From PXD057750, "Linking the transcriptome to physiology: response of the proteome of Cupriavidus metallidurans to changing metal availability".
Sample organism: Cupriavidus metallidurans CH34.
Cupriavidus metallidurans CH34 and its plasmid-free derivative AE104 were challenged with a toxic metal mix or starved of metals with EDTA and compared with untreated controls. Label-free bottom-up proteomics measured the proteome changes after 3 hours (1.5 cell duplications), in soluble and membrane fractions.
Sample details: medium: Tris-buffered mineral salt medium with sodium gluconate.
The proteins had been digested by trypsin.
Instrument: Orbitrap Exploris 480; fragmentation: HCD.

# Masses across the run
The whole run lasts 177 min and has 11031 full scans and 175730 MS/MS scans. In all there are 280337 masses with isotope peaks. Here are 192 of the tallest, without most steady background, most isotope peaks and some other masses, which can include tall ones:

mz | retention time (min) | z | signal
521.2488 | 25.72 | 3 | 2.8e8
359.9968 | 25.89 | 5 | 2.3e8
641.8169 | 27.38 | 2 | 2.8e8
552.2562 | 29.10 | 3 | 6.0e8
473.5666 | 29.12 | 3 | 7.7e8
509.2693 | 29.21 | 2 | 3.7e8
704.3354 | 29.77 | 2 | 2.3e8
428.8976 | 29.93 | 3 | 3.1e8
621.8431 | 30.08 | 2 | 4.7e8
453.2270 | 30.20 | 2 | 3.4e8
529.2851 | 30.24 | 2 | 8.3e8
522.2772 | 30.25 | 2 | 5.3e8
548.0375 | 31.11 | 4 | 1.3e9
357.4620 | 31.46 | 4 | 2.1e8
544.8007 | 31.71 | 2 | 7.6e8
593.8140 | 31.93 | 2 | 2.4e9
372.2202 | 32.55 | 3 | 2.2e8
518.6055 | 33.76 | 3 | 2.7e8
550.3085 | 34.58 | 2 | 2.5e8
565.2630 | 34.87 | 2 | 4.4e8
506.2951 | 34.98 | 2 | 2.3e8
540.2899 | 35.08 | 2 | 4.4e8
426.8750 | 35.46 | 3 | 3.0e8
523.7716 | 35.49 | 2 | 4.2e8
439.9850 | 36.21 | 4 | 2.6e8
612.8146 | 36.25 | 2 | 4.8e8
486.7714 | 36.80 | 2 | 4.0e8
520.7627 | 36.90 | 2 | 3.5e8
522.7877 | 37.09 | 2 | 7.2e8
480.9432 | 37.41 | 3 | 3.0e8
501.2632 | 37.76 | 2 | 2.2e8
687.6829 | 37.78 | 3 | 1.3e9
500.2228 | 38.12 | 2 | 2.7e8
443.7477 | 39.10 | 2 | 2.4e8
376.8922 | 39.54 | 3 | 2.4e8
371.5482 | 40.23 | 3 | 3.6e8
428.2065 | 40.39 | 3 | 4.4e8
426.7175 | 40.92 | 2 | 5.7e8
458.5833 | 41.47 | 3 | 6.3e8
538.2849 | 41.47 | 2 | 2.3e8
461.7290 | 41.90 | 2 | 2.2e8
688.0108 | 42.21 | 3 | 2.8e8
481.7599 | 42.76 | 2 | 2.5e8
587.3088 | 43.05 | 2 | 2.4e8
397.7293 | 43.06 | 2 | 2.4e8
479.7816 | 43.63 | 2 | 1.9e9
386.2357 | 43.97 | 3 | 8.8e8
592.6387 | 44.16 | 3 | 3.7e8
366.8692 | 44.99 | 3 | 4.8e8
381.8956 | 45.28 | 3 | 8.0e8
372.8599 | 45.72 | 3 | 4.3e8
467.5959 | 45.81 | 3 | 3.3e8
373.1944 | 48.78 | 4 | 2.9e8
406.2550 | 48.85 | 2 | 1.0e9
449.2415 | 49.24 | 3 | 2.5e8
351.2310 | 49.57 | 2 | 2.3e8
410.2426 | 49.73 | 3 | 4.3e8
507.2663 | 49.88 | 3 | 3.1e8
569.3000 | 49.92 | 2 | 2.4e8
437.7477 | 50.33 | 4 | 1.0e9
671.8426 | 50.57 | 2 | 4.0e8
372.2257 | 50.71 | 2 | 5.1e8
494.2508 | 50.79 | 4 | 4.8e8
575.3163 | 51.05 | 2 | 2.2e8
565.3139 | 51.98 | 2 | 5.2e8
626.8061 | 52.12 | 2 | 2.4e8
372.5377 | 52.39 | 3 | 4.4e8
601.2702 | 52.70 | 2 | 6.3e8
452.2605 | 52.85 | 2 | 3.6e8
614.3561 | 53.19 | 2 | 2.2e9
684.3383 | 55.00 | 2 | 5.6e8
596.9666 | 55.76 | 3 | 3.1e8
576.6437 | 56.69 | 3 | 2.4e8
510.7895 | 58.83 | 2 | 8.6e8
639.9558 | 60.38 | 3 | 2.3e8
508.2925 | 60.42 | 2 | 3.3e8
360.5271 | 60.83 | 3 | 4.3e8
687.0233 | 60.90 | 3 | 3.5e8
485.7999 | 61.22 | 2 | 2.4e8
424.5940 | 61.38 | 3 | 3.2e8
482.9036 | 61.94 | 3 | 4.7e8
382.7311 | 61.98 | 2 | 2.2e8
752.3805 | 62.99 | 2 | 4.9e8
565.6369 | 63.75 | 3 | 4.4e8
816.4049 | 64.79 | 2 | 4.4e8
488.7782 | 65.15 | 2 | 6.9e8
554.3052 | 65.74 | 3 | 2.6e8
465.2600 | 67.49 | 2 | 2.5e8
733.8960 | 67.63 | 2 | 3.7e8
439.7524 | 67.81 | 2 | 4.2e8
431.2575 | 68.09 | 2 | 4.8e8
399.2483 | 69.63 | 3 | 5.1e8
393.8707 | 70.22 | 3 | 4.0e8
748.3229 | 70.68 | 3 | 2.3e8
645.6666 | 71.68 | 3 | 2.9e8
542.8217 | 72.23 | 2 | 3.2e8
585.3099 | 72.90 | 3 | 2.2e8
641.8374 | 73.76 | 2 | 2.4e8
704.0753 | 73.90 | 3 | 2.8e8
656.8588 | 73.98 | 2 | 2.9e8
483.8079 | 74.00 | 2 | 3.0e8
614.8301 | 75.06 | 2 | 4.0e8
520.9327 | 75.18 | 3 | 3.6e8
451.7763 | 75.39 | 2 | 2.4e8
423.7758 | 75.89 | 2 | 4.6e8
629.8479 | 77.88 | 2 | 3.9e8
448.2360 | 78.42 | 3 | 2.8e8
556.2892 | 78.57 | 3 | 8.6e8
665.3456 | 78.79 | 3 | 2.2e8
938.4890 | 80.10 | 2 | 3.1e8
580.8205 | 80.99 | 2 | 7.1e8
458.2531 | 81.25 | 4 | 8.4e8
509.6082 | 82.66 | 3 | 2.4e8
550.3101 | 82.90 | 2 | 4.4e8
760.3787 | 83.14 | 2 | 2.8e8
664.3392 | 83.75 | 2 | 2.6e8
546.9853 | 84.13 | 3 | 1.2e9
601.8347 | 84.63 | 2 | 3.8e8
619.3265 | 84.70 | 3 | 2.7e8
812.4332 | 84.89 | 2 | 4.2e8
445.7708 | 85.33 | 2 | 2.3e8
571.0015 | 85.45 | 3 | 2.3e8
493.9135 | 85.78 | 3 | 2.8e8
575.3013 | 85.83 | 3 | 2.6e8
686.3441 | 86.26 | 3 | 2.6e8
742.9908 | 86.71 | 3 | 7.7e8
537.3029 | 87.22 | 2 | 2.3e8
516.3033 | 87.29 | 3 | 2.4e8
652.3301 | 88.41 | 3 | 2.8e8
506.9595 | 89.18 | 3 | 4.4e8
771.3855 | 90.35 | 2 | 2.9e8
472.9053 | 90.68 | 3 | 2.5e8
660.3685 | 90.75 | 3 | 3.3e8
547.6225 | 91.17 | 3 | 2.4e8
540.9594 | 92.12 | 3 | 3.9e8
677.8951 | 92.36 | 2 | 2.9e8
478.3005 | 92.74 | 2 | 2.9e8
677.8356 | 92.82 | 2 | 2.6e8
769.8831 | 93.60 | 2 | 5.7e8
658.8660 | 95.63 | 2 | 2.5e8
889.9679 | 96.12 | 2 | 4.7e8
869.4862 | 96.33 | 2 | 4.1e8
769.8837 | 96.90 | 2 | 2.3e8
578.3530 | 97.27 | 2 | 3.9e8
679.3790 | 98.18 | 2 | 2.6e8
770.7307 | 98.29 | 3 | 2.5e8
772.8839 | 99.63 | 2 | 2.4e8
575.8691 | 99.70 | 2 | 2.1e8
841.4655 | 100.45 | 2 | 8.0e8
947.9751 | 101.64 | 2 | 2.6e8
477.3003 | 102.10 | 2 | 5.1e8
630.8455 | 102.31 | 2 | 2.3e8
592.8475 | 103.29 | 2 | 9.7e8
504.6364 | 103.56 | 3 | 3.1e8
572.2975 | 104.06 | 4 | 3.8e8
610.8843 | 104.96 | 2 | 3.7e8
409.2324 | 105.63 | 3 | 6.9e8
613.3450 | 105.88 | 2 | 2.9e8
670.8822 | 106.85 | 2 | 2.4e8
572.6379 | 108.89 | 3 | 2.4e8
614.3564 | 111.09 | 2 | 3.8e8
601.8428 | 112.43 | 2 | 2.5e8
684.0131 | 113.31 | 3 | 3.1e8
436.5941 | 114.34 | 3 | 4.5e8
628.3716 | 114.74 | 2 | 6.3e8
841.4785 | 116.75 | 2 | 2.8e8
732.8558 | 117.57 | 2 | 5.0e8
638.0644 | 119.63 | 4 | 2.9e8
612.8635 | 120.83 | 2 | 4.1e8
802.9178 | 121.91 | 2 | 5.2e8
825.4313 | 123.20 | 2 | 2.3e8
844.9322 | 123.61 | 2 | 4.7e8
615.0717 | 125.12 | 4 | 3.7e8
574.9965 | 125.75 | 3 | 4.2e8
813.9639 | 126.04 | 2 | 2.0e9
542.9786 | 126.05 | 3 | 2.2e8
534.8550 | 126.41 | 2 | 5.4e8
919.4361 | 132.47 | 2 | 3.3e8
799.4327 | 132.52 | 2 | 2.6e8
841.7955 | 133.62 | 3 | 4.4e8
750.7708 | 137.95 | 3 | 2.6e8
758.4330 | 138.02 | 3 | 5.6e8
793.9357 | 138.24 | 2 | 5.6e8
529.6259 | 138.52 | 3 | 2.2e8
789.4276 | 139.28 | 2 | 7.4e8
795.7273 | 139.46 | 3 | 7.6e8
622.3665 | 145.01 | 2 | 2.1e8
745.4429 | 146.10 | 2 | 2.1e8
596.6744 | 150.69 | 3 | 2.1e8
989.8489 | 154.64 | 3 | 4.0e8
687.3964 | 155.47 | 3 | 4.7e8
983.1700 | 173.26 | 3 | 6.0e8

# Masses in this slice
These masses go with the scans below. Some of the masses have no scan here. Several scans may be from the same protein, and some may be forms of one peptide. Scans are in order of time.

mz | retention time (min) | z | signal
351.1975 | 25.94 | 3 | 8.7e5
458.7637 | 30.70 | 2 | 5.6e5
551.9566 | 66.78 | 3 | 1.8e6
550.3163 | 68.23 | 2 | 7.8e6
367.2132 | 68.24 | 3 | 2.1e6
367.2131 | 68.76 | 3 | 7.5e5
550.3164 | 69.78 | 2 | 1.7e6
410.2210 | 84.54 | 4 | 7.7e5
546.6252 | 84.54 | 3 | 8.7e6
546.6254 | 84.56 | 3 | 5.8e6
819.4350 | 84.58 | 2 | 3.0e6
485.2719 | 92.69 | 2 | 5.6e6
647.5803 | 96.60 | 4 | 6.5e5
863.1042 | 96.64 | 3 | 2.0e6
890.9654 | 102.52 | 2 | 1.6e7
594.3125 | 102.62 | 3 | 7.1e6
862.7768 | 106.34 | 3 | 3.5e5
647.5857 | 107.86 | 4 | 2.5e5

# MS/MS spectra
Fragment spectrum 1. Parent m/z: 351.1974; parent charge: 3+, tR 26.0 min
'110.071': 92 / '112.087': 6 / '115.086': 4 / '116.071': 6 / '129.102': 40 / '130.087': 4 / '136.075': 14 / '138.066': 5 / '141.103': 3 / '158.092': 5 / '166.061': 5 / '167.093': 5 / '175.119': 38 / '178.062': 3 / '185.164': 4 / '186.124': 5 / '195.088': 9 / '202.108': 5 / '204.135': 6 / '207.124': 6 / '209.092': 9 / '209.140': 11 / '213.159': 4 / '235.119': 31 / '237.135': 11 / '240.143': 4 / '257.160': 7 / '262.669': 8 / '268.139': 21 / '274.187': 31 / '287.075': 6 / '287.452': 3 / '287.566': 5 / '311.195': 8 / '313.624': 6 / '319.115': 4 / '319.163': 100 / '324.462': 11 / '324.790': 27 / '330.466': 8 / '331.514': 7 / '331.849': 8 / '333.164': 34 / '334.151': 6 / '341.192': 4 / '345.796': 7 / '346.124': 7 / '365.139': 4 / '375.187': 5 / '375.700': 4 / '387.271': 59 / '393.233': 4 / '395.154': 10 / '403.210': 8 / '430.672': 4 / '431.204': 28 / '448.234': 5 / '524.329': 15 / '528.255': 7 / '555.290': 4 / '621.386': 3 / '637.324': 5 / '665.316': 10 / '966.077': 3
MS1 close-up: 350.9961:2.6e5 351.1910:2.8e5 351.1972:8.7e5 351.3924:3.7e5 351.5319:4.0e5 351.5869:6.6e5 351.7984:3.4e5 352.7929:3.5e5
Proposed sequence: unassigned

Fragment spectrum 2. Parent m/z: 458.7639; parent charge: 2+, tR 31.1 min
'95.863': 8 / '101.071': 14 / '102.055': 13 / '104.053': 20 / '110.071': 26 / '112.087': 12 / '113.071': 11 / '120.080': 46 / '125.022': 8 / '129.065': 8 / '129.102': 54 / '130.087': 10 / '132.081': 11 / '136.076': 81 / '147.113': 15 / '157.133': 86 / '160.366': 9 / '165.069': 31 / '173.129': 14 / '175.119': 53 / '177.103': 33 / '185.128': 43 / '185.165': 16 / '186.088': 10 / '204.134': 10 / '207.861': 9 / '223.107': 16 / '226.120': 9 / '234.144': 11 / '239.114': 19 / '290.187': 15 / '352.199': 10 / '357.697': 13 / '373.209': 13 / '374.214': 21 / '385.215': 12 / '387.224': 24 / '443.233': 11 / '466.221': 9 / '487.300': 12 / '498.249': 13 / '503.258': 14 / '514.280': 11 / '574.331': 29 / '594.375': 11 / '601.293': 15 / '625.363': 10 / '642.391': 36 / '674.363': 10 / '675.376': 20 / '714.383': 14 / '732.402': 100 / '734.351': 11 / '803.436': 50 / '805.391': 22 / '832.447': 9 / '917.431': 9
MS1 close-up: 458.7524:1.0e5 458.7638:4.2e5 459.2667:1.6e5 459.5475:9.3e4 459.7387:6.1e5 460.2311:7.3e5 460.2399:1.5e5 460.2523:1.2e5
Proposed sequence: LAGTSLAGAR
P(correct): 99%
Alternative assignments: n/a
Source protein: Response regulaotr, CheY family belongs to the phcBSRQ operon that regulates phcA (phcQ, Q1LJ54)
Labelled peaks:
732.402 y8
157.133 a2
175.119 y1
803.436 y9
185.128 b2
574.331 y6
374.214 y4
675.376 y7
714.383 y8-H2O
357.697 y8-H2O++
373.209 int(TSLA)
487.300 y5
112.087 immonium R-NH3

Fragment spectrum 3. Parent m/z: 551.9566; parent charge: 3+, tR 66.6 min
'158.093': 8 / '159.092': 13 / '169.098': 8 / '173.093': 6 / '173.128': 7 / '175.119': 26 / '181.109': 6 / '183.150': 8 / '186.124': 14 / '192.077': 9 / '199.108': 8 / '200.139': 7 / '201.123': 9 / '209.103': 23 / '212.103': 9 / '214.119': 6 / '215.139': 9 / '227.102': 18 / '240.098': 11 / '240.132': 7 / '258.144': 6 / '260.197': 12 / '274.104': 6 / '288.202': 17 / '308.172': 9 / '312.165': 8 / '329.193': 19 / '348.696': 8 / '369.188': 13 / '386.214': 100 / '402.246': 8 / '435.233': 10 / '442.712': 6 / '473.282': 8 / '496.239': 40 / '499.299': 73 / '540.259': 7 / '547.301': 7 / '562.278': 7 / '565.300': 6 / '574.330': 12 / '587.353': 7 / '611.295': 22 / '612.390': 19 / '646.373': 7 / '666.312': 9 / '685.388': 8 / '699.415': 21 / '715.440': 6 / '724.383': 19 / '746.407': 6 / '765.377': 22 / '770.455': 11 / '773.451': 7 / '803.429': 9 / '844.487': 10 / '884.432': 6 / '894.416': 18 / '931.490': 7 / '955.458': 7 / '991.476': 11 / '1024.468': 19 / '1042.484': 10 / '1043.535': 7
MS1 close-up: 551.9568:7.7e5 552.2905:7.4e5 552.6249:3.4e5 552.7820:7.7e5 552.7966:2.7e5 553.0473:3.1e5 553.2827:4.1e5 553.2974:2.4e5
Proposed sequence: VGM[+15.9949]VHAIC[+57.0215]ASLIGPGR
P(correct): 99%
Alternative assignments: n/a
Source protein: Response regulaotr, CheY family belongs to the phcBSRQ operon that regulates phcA (phcQ, Q1LJ54)
Labelled peaks:
386.214 y4
499.299 y5
175.119 y1
209.103 int(HA)
611.295 b6
699.415 y7
612.390 y6
724.383 b7
1024.468 b10-H2O
329.193 y3
369.188 y4-NH3
770.455 y8
1042.484 b10
212.103 int(GPG)
201.123 int(SL)
308.172 int(VHA)
312.165 y3-NH3
158.093 y1-NH3
173.128 int(SL-CO)
547.301 b6-CH4SO
240.132 b3-CH4SO
540.259 b5
955.458 b9
442.712 b8++
181.109 int(HA-CO)

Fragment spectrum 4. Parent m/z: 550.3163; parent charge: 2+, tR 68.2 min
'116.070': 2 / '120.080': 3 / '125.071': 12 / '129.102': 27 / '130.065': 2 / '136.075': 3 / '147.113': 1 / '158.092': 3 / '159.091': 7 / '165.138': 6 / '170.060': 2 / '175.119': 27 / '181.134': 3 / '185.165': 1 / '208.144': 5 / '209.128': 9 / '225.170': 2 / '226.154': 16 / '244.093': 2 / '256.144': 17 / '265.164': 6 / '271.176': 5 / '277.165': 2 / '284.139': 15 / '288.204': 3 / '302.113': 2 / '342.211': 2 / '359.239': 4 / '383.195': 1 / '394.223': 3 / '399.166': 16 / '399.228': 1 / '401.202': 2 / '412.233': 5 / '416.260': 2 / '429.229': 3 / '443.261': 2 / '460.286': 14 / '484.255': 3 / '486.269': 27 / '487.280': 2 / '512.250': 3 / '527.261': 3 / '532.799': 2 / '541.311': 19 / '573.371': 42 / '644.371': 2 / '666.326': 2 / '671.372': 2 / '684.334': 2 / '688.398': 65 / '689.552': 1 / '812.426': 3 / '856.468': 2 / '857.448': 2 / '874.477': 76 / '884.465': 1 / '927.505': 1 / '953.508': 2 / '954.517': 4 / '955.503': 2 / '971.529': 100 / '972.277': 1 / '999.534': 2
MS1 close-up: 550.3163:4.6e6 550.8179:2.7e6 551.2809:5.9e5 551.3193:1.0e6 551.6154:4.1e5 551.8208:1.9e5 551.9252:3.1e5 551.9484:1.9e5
Proposed sequence: KPWDITALR
P(correct): 99%
Alternative assignments: n/a
Source protein: Response regulaotr, CheY family belongs to the phcBSRQ operon that regulates phcA (phcQ, Q1LJ54)
Labelled peaks:
971.529 y8
874.477 y7
688.398 y6
573.371 y5
486.269 y8++
175.119 y1
541.311 prec-H2O++
256.144 int(PW-CO)
226.154 b2
399.166 int(PWD)
284.139 int(PW)
460.286 y4
209.128 b2-NH3
159.091 immonium W
208.144 b2-H2O
412.233 b3
271.176 y2-NH3
359.239 y3
429.229 y7-NH3++
394.223 b3-H2O
512.250 int(PWDI)
158.092 y1-NH3
812.426 b7
527.261 b4
288.204 y2
857.448 y7-NH3
684.334 int(PWDITA)
342.211 y3-NH3
302.113 int(WD)
856.468 y7-H2O
671.372 y6-NH3
443.261 y4-NH3
401.202 int(DITA)

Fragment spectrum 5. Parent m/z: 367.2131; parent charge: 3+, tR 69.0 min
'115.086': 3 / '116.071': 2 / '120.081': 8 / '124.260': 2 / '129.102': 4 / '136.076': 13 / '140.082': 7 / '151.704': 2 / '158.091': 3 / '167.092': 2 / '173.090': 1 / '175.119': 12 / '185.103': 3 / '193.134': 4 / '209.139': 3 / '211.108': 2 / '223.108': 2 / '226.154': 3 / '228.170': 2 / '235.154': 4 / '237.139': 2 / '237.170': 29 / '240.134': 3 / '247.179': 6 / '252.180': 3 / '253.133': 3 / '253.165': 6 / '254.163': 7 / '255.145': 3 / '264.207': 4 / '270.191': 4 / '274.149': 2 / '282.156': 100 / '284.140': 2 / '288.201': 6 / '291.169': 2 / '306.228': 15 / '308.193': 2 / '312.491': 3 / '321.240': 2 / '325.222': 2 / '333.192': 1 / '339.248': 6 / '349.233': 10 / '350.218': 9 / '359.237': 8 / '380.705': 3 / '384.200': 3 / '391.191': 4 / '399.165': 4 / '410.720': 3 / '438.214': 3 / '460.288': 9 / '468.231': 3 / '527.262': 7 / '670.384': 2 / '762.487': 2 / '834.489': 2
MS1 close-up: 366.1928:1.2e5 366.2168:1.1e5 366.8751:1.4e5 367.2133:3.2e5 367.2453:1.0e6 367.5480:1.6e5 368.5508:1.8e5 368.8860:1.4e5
The same neutral mass as scan 4, at another charge. Shared peaks include scan 4's b2, b4, y1, y2, y3 and y4.
Proposed sequence: KPWDITALR
P(correct): 90%
Alternative assignments: n/a
Source protein: Response regulaotr, CheY family belongs to the phcBSRQ operon that regulates phcA (phcQ, Q1LJ54)
Labelled peaks:
175.119 y1
460.288 y4
359.237 y3
527.262 b4
288.201 y2
270.191 y2-H2O
226.154 b2
158.091 y1-NH3
670.384 y6-H2O

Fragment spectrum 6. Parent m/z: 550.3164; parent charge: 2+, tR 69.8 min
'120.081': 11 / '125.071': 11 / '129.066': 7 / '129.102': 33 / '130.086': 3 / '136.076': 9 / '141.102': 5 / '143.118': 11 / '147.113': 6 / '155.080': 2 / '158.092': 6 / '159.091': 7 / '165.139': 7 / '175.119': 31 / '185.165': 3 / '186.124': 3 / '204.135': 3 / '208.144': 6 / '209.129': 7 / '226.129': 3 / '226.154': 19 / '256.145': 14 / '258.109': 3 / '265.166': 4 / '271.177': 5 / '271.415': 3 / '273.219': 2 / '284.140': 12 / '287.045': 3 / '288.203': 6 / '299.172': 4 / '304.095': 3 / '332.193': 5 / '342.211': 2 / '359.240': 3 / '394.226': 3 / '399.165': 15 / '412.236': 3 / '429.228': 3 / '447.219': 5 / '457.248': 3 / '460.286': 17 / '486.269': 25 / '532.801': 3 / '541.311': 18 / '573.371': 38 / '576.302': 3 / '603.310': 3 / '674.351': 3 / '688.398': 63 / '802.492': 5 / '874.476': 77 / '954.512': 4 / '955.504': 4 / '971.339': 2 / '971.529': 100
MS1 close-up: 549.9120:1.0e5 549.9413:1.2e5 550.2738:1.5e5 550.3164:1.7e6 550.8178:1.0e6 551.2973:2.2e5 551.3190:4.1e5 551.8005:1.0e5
The same precursor as scan 4, but 2 min later. Recurring here: scan 4's y2, y3, y4, y5, y6, y7, y8 and y8++.
Proposed sequence: KPWDITALR
P(correct): 99%
Alternative assignments: n/a
Source protein: Response regulaotr, CheY family belongs to the phcBSRQ operon that regulates phcA (phcQ, Q1LJ54)
Labelled peaks:
971.529 y8
874.476 y7
688.398 y6
573.371 y5
175.119 y1
486.269 y8++
226.154 b2
541.311 prec-H2O++
460.286 y4
399.165 int(PWD)
256.145 int(PW-CO)
284.140 int(PW)
209.129 b2-NH3
159.091 immonium W
288.203 y2
158.092 y1-NH3
208.144 b2-H2O
271.177 y2-NH3
394.226 b3-H2O
359.240 y3
412.236 b3
429.228 y7-NH3++
342.211 y3-NH3

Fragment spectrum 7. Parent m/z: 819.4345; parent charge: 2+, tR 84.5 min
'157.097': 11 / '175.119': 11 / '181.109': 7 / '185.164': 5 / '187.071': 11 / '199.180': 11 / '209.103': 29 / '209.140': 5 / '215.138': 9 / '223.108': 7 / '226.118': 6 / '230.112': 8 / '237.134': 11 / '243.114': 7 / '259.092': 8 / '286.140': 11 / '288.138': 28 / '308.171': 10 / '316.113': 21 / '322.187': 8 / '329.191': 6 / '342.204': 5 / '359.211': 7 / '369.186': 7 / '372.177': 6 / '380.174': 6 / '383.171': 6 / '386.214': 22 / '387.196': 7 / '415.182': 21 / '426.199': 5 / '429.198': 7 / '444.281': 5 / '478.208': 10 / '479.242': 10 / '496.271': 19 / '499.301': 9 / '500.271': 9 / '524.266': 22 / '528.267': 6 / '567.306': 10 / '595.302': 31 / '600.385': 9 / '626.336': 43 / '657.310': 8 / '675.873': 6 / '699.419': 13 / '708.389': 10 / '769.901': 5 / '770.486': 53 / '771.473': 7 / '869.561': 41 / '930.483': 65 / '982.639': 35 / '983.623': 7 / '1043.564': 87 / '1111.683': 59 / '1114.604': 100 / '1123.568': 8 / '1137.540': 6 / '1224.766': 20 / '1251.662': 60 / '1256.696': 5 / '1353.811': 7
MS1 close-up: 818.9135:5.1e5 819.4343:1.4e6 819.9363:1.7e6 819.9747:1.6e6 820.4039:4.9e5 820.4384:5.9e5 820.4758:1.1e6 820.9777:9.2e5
Against scan 3, this peptide measures about 15.99 Da lighter. Shared peaks include scan 3's y1, y3, y4, y5 and y7. Moved by the same mass: that scan's b5 to 524.266, b6 to 595.302, b7 to 708.389.
Proposed sequence: VGMVHAIC[+57.0215]ASLIGPGR
P(correct): 99%
Alternative assignments: n/a
Source protein: Response regulaotr, CheY family belongs to the phcBSRQ operon that regulates phcA (phcQ, Q1LJ54)
Labelled peaks:
1114.604 y11
1043.564 y10
930.483 y9
1251.662 y12
626.336 y12++
595.302 b6
209.103 int(HA)
288.138 b3
524.266 b5
386.214 y4
496.271 a5
699.419 y7
157.097 b2
237.134 int(VH)
175.119 y1
567.306 a6
308.171 int(VHA)
708.389 b7
499.301 y5
322.187 int(HAI)
369.186 y4-NH3
181.109 int(HA-CO)
329.191 y3
675.873 y13++
209.140 int(VH-CO)
769.901 y15++
Further peaks fit a co-eluting peptide: VGEEIEIVGIRPTVK (2+), giving b3 286.140, b4 415.182, y4 444.281, b5 528.267, y5 600.385, b6 657.310, y7 770.486, y8 869.561, y9 982.639, y10 1111.683, y11 1224.766, y12 1353.811

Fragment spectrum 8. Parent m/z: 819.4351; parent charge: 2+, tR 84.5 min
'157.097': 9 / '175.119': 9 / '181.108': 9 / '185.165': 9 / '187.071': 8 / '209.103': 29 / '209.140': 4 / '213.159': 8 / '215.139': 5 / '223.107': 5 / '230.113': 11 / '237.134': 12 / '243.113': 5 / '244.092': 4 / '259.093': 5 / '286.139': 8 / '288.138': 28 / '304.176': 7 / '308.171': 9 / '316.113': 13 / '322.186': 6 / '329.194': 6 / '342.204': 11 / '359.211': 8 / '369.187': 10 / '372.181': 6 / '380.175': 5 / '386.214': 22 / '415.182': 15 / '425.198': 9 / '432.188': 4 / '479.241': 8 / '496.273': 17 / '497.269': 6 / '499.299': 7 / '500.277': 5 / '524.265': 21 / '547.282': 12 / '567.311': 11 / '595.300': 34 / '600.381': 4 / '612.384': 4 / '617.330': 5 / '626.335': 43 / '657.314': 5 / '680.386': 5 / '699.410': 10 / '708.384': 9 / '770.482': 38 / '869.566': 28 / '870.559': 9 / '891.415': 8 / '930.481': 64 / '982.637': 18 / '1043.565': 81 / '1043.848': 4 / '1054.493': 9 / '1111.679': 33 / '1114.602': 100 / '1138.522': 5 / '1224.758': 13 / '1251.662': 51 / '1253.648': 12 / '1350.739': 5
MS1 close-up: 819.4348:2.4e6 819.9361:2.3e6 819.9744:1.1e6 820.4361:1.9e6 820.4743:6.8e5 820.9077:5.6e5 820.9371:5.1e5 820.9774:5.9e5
The same precursor as scan 7 and at about the same time. Recurring here: scan 7's y4, y5, y7, y9, y10, y11, y12 and y12++.
Proposed sequence: VGMVHAIC[+57.0215]ASLIGPGR
P(correct): 99%
Alternative assignments: n/a
Source protein: Response regulaotr, CheY family belongs to the phcBSRQ operon that regulates phcA (phcQ, Q1LJ54)
Labelled peaks:
1114.602 y11
1043.565 y10
930.481 y9
1251.662 y12
626.335 y12++
595.300 b6
209.103 int(HA)
288.138 b3
386.214 y4
524.265 b5
496.273 a5
237.134 int(VH)
567.311 a6
699.410 y7
369.187 y4-NH3
425.198 int(GMVH)
308.171 int(VHA)
157.097 b2
708.384 b7
175.119 y1
181.108 int(HA-CO)
499.299 y5
329.194 y3
322.186 int(HAI)
1350.739 y13
617.330 y12-H2O++
612.384 y6
209.140 int(VH-CO)
432.188 int(IC[+57.0215]AS)
Further peaks fit a co-eluting peptide: VGEEIEIVGIRPTVK (2+), giving b3 286.139, b4 415.182, y5 600.381, b6 657.314, y7 770.482, y9 982.637, y10 1111.679

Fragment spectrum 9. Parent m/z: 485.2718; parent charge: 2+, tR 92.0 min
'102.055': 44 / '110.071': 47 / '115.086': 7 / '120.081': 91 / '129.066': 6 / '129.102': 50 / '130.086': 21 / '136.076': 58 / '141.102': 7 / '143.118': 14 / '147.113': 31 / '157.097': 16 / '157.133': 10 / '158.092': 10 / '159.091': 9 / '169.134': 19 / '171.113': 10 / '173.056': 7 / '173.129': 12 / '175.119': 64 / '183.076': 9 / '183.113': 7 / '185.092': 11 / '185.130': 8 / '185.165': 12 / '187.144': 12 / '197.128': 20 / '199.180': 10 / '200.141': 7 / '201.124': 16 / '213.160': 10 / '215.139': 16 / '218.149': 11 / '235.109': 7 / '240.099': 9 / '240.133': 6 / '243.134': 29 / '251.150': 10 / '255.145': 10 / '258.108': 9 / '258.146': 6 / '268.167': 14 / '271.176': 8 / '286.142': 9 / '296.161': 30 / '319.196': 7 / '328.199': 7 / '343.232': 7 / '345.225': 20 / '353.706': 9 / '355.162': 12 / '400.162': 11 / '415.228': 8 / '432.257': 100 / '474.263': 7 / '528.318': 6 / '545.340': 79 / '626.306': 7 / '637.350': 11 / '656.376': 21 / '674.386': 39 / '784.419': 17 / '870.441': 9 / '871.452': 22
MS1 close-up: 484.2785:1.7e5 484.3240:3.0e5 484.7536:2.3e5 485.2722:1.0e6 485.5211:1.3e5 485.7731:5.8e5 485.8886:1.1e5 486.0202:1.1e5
Proposed sequence: [-17.0265]-QALELSGLR
P(correct): 99%
Alternative assignments: n/a
Source protein: Response regulaotr, CheY family belongs to the phcBSRQ operon that regulates phcA (phcQ, Q1LJ54)
Labelled peaks:
432.257 y4
545.340 y5
175.119 y1
102.055 immonium E
674.386 y6
296.161 b3
656.376 y6-H2O
345.225 y3
268.167 a3
158.092 y1-NH3
183.076 b2
415.228 y4-NH3
271.176 y2-NH3
328.199 y3-NH3
258.146 int(LSG)
240.133 int(LSG-H2O)
528.318 y5-NH3

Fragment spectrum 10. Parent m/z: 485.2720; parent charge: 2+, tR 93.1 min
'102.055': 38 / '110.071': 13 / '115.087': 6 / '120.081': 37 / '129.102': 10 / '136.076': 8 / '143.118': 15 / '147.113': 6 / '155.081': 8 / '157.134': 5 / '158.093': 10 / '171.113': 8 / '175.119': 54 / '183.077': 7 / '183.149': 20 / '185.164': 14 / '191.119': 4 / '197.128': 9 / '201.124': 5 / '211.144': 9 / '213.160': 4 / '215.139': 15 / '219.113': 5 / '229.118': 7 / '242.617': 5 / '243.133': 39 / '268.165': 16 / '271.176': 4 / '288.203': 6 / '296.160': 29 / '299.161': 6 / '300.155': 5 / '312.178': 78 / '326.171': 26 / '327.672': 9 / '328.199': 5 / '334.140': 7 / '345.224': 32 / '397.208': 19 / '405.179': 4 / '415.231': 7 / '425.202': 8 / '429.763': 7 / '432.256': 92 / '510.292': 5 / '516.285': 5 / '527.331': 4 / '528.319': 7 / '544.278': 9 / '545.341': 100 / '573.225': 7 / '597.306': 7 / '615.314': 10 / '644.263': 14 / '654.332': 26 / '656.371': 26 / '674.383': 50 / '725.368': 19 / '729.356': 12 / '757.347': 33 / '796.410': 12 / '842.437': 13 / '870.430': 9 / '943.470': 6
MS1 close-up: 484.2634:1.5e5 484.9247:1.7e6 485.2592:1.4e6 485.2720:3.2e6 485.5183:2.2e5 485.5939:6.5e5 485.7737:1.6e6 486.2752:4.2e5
The same precursor as scan 9. The peaks in common include scan 9's b2, b3, y1, y3, y4, y5 and y6.
Proposed sequence: [-17.0265]-QALELSGLR
P(correct): 99%
Alternative assignments: n/a
Source protein: Response regulaotr, CheY family belongs to the phcBSRQ operon that regulates phcA (phcQ, Q1LJ54)
Labelled peaks:
545.341 y5
432.256 y4
175.119 y1
674.383 y6
243.133 int(LE)
102.055 immonium E
345.224 y3
296.160 b3
656.371 y6-H2O
397.208 a4
268.165 a3
143.118 int(GL-CO)
215.139 int(LE-CO)
158.093 y1-NH3
425.202 b4
155.081 a2
171.113 int(GL)
415.231 y4-NH3
183.077 b2
528.319 y5-NH3
288.203 y2
328.199 y3-NH3
201.124 int(LS)
527.331 y5-H2O
271.176 y2-NH3
Further peaks fit a co-eluting peptide: IPLDAFAAGLGDHR (3+), giving b2 211.144, y2 312.178, b5 510.292, y5 597.306, y6 654.332, y7 725.368, y8 796.410, y9 943.470

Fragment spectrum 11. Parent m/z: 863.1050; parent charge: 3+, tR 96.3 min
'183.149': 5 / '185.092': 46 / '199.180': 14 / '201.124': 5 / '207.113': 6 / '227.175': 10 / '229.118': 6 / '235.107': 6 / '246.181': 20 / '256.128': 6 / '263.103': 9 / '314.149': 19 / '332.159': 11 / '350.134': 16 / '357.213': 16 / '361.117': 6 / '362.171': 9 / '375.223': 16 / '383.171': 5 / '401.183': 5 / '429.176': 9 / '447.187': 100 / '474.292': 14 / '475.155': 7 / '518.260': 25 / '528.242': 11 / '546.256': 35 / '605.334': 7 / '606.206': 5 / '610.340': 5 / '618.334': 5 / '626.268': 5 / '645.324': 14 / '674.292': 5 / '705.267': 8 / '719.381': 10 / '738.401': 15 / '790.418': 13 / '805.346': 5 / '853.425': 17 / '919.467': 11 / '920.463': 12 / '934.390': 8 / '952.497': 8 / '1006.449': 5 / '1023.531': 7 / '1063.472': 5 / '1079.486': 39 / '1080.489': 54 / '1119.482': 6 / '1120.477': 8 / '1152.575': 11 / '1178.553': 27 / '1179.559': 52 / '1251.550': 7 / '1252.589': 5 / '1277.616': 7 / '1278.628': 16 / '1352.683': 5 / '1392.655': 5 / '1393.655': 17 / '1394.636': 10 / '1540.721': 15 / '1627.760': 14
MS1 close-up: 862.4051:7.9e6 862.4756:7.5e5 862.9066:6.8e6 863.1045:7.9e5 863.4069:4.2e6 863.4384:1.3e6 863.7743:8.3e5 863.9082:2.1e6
Proposed sequence: ILTTAYSELDQTVEAVN[+0.9840]QGQIHR
P(correct): 90%
Alternative assignments: n/a
Source protein: Response regulaotr, CheY family belongs to the phcBSRQ operon that regulates phcA (phcQ, Q1LJ54)
Labelled peaks:
853.425 y7
738.401 y6
199.180 a2
1152.575 y10
919.467 y16++
227.175 b2
952.497 y8
1023.531 y9
610.340 y5
1352.683 y12

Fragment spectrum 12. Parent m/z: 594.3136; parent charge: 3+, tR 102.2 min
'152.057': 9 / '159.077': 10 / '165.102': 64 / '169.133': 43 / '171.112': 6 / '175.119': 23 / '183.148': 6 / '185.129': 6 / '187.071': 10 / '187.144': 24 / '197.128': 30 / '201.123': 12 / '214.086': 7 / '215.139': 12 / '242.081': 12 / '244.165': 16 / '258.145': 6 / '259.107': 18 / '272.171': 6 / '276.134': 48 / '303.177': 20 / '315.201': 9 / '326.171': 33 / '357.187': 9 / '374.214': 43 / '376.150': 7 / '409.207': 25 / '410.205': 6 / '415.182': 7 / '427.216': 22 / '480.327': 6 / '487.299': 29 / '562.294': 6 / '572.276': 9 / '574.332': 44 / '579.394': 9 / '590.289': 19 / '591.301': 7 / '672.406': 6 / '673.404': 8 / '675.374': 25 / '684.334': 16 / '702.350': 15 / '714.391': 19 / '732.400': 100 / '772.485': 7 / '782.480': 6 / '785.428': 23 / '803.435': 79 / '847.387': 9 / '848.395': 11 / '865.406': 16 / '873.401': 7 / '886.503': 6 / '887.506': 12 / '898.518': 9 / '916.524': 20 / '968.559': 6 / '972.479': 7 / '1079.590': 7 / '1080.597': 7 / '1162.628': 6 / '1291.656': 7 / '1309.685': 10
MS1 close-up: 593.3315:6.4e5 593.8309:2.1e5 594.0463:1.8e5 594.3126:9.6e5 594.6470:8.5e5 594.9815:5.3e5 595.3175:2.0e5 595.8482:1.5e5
Relative to scan 2, this peptide measures about 864.41 Da heavier. Shared peaks include that scan's y1, y4, y5, y6, y7, y8 and y9.
Proposed sequence: FQPVETYLAGTSLAGAR
P(correct): 99%
Alternative assignments: n/a
Source protein: Response regulaotr, CheY family belongs to the phcBSRQ operon that regulates phcA (phcQ, Q1LJ54)
Labelled peaks:
732.400 y8
803.435 y9
276.134 b2
574.332 y6
169.133 int(PV-CO)
374.214 y4
326.171 int(PVE)
197.128 int(PV)
487.299 y5
675.374 y7
785.428 y9-H2O
175.119 y1
427.216 int(PVET)
303.177 y3
916.524 y10
714.391 y8-H2O
259.107 b2-NH3
865.406 b7
684.334 b6-H2O
702.350 b6
201.123 int(SL)
848.395 b7-NH3
1309.685 y13
159.077 int(GT)
847.387 b7-H2O
898.518 y10-H2O
357.187 y4-NH3
1291.656 y13-H2O
1080.597 y11 13C
1079.590 y11
1162.628 y12-H2O
185.129 int(LA)

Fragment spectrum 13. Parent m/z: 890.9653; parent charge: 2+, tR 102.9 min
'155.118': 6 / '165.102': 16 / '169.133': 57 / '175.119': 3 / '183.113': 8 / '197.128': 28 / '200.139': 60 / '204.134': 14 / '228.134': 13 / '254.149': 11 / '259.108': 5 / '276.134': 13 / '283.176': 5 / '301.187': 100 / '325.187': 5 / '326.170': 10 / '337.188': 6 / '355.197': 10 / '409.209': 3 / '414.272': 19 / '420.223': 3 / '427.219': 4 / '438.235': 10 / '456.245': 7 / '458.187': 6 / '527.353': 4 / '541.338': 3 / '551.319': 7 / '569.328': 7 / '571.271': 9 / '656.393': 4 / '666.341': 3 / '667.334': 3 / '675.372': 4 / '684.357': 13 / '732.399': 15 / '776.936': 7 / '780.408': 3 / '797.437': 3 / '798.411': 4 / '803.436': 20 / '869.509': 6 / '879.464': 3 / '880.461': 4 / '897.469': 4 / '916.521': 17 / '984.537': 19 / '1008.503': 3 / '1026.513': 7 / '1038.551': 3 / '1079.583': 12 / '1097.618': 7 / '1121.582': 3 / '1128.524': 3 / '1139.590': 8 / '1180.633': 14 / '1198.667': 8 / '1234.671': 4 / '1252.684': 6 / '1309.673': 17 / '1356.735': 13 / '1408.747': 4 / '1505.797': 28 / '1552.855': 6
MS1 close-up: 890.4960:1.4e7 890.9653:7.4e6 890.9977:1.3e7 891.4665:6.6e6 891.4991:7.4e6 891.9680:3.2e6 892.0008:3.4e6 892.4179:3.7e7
The same neutral mass as scan 12, at another charge. Recurring here: scan 12's b2, y1, y7, y8, y9, y10, y11 and y13.
Proposed sequence: FQPVETYLAGTSLAGAR
P(correct): 99%
Alternative assignments: n/a
Source protein: Response regulaotr, CheY family belongs to the phcBSRQ operon that regulates phcA (phcQ, Q1LJ54)
Labelled peaks:
1505.797 y15
803.436 y9
916.521 y10
1309.673 y13
732.399 y8
1180.633 y12
276.134 b2
1079.583 y11
326.170 int(PVE)
325.187 int(QPV)
259.108 b2-NH3
427.219 int(PVET)
1408.747 y14
675.372 y7
175.119 y1

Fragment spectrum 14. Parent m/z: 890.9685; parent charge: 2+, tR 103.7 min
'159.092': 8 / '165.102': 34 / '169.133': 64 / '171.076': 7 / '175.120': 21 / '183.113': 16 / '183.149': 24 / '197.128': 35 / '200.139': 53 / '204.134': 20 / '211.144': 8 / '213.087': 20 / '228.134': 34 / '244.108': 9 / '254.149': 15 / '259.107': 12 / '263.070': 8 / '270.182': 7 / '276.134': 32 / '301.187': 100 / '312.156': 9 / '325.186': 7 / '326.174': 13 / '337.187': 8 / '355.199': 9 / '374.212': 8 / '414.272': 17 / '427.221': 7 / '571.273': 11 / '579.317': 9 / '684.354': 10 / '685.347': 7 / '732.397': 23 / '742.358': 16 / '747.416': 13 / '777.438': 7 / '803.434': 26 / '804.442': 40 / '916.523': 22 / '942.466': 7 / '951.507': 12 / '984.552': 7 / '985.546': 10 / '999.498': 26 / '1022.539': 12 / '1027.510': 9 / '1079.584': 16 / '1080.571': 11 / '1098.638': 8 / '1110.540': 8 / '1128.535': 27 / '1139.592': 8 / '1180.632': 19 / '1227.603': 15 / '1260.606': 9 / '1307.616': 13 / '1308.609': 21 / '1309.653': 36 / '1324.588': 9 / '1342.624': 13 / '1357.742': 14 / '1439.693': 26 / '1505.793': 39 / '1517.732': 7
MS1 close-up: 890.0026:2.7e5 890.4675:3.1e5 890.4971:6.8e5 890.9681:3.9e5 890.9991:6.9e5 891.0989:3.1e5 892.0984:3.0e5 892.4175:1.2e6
Same neutral mass as scan 12, in a different charge state, but 2 min later. Recurring here: scan 12's b2, y1, y4, y8, y9, y10 and y11.
Proposed sequence: FQPVETYLAGTSLAGAR
P(correct): 99%
Alternative assignments: n/a
Source protein: Response regulaotr, CheY family belongs to the phcBSRQ operon that regulates phcA (phcQ, Q1LJ54)
Labelled peaks:
1505.793 y15
276.134 b2
803.434 y9
732.397 y8
916.523 y10
175.120 y1
1180.632 y12
1079.584 y11
259.107 b2-NH3
374.212 y4
325.186 int(QPV)
427.221 int(PVET)

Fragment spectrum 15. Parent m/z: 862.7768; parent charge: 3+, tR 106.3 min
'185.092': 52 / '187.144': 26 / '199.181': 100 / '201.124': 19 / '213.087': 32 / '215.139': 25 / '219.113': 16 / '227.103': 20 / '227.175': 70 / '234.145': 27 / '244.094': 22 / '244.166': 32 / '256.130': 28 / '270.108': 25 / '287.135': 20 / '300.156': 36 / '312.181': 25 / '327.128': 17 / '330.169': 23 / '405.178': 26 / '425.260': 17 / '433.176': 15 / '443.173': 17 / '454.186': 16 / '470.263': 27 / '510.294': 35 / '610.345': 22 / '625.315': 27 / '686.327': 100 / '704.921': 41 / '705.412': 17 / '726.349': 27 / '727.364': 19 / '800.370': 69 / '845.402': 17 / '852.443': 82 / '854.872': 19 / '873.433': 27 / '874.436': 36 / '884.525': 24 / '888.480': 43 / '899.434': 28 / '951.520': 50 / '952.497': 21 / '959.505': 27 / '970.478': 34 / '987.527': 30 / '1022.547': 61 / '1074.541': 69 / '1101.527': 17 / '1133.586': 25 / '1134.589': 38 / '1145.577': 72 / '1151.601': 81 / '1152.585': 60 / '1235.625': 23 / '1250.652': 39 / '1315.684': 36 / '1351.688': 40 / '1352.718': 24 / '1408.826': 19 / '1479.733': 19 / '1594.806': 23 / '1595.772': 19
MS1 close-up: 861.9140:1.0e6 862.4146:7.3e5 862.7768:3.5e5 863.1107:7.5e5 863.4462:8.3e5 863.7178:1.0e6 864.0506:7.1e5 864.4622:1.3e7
Compared with scan 11, this peptide measures about 0.98 Da lighter. Recurring here: scan 11's b2 and y5. Shifted by that mass: scan 11's y7 to 852.443, y8 to 951.520, y9 to 1022.547, y10 to 1151.601, y12 to 1351.688.
Proposed sequence: ILTTAYSELDQTVEAVNQGQIHR
P(correct): 99%
Alternative assignments: n/a
Source protein: Response regulaotr, CheY family belongs to the phcBSRQ operon that regulates phcA (phcQ, Q1LJ54)
Labelled peaks:
199.181 a2
852.443 y7
1151.601 y10
227.175 b2
1022.547 y9
951.520 y8
1351.688 y12
1250.652 y11
300.156 int(VEA)
1133.586 y10-H2O
312.181 y2
1235.625 b11
1594.806 y14
330.169 int(SEL)
610.345 y5
425.260 y3

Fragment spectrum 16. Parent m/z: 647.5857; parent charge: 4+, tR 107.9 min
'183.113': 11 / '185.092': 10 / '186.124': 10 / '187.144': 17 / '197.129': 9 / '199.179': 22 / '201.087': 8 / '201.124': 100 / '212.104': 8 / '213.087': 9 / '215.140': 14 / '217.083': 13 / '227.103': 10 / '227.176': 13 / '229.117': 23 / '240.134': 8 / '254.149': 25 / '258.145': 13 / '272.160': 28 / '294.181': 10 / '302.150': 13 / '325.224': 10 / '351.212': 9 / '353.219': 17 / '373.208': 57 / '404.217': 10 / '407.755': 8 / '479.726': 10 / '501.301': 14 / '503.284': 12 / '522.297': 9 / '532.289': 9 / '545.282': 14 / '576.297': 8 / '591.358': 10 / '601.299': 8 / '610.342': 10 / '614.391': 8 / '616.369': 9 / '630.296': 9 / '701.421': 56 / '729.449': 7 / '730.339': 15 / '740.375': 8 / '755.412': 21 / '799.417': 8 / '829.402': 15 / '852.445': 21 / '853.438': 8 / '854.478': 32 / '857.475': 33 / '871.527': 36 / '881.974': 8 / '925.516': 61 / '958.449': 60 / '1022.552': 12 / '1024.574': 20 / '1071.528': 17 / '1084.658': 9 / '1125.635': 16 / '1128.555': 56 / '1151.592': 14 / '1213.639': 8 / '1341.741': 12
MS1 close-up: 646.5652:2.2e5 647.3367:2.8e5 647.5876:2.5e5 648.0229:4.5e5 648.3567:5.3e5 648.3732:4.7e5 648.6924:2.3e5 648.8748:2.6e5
Proposed sequence: ILTTAYSELDQTVEAVNQGQIHR with an M+1 precursor
P(correct): 90%
Alternative assignments: n/a
Source protein: Response regulaotr, CheY family belongs to the phcBSRQ operon that regulates phcA (phcQ, Q1LJ54)
Labelled peaks:
199.179 a2
852.445 y7
1151.592 y10
227.176 b2
1022.552 y9
610.342 y5
576.297 y10++
740.375 y13++

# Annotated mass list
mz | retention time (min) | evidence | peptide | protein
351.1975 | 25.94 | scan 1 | unknown | -
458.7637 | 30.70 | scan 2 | LAGTSLAGAR | phcQ
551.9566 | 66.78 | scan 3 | VGM[+15.9949]VHAIC[+57.0215]ASLIGPGR | phcQ
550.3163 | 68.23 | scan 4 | KPWDITALR | phcQ
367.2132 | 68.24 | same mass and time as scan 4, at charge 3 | KPWDITALR | phcQ
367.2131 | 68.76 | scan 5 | KPWDITALR | phcQ
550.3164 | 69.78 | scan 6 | KPWDITALR | phcQ
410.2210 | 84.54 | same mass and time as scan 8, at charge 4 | VGMVHAIC[+57.0215]ASLIGPGR | phcQ
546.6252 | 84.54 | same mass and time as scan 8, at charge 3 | VGMVHAIC[+57.0215]ASLIGPGR | phcQ
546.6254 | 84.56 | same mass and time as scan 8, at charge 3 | VGMVHAIC[+57.0215]ASLIGPGR | phcQ
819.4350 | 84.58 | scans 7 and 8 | VGMVHAIC[+57.0215]ASLIGPGR | phcQ
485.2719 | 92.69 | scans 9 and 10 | [-17.0265]-QALELSGLR | phcQ
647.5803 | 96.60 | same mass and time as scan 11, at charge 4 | ILTTAYSELDQTVEAVN[+0.9840]QGQIHR | phcQ
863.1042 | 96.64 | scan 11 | ILTTAYSELDQTVEAVN[+0.9840]QGQIHR | phcQ
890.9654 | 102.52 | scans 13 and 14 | FQPVETYLAGTSLAGAR | phcQ
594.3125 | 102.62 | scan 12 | FQPVETYLAGTSLAGAR | phcQ
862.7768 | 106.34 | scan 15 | ILTTAYSELDQTVEAVNQGQIHR | phcQ
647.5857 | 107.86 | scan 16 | ILTTAYSELDQTVEAVNQGQIHR with an M+1 precursor | phcQ

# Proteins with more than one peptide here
- Scans 2, 3, 4, 5, 6, 7, 8, 9, 10, 11, 12, 13, 14, 15 and 16: 6 peptides of Response regulaotr, CheY family belongs to the phcBSRQ operon that regulates phcA (phcQ, Q1LJ54). These scans cover residues 87-109, 113-121, 126-134 and 157-189 of its 332 residues.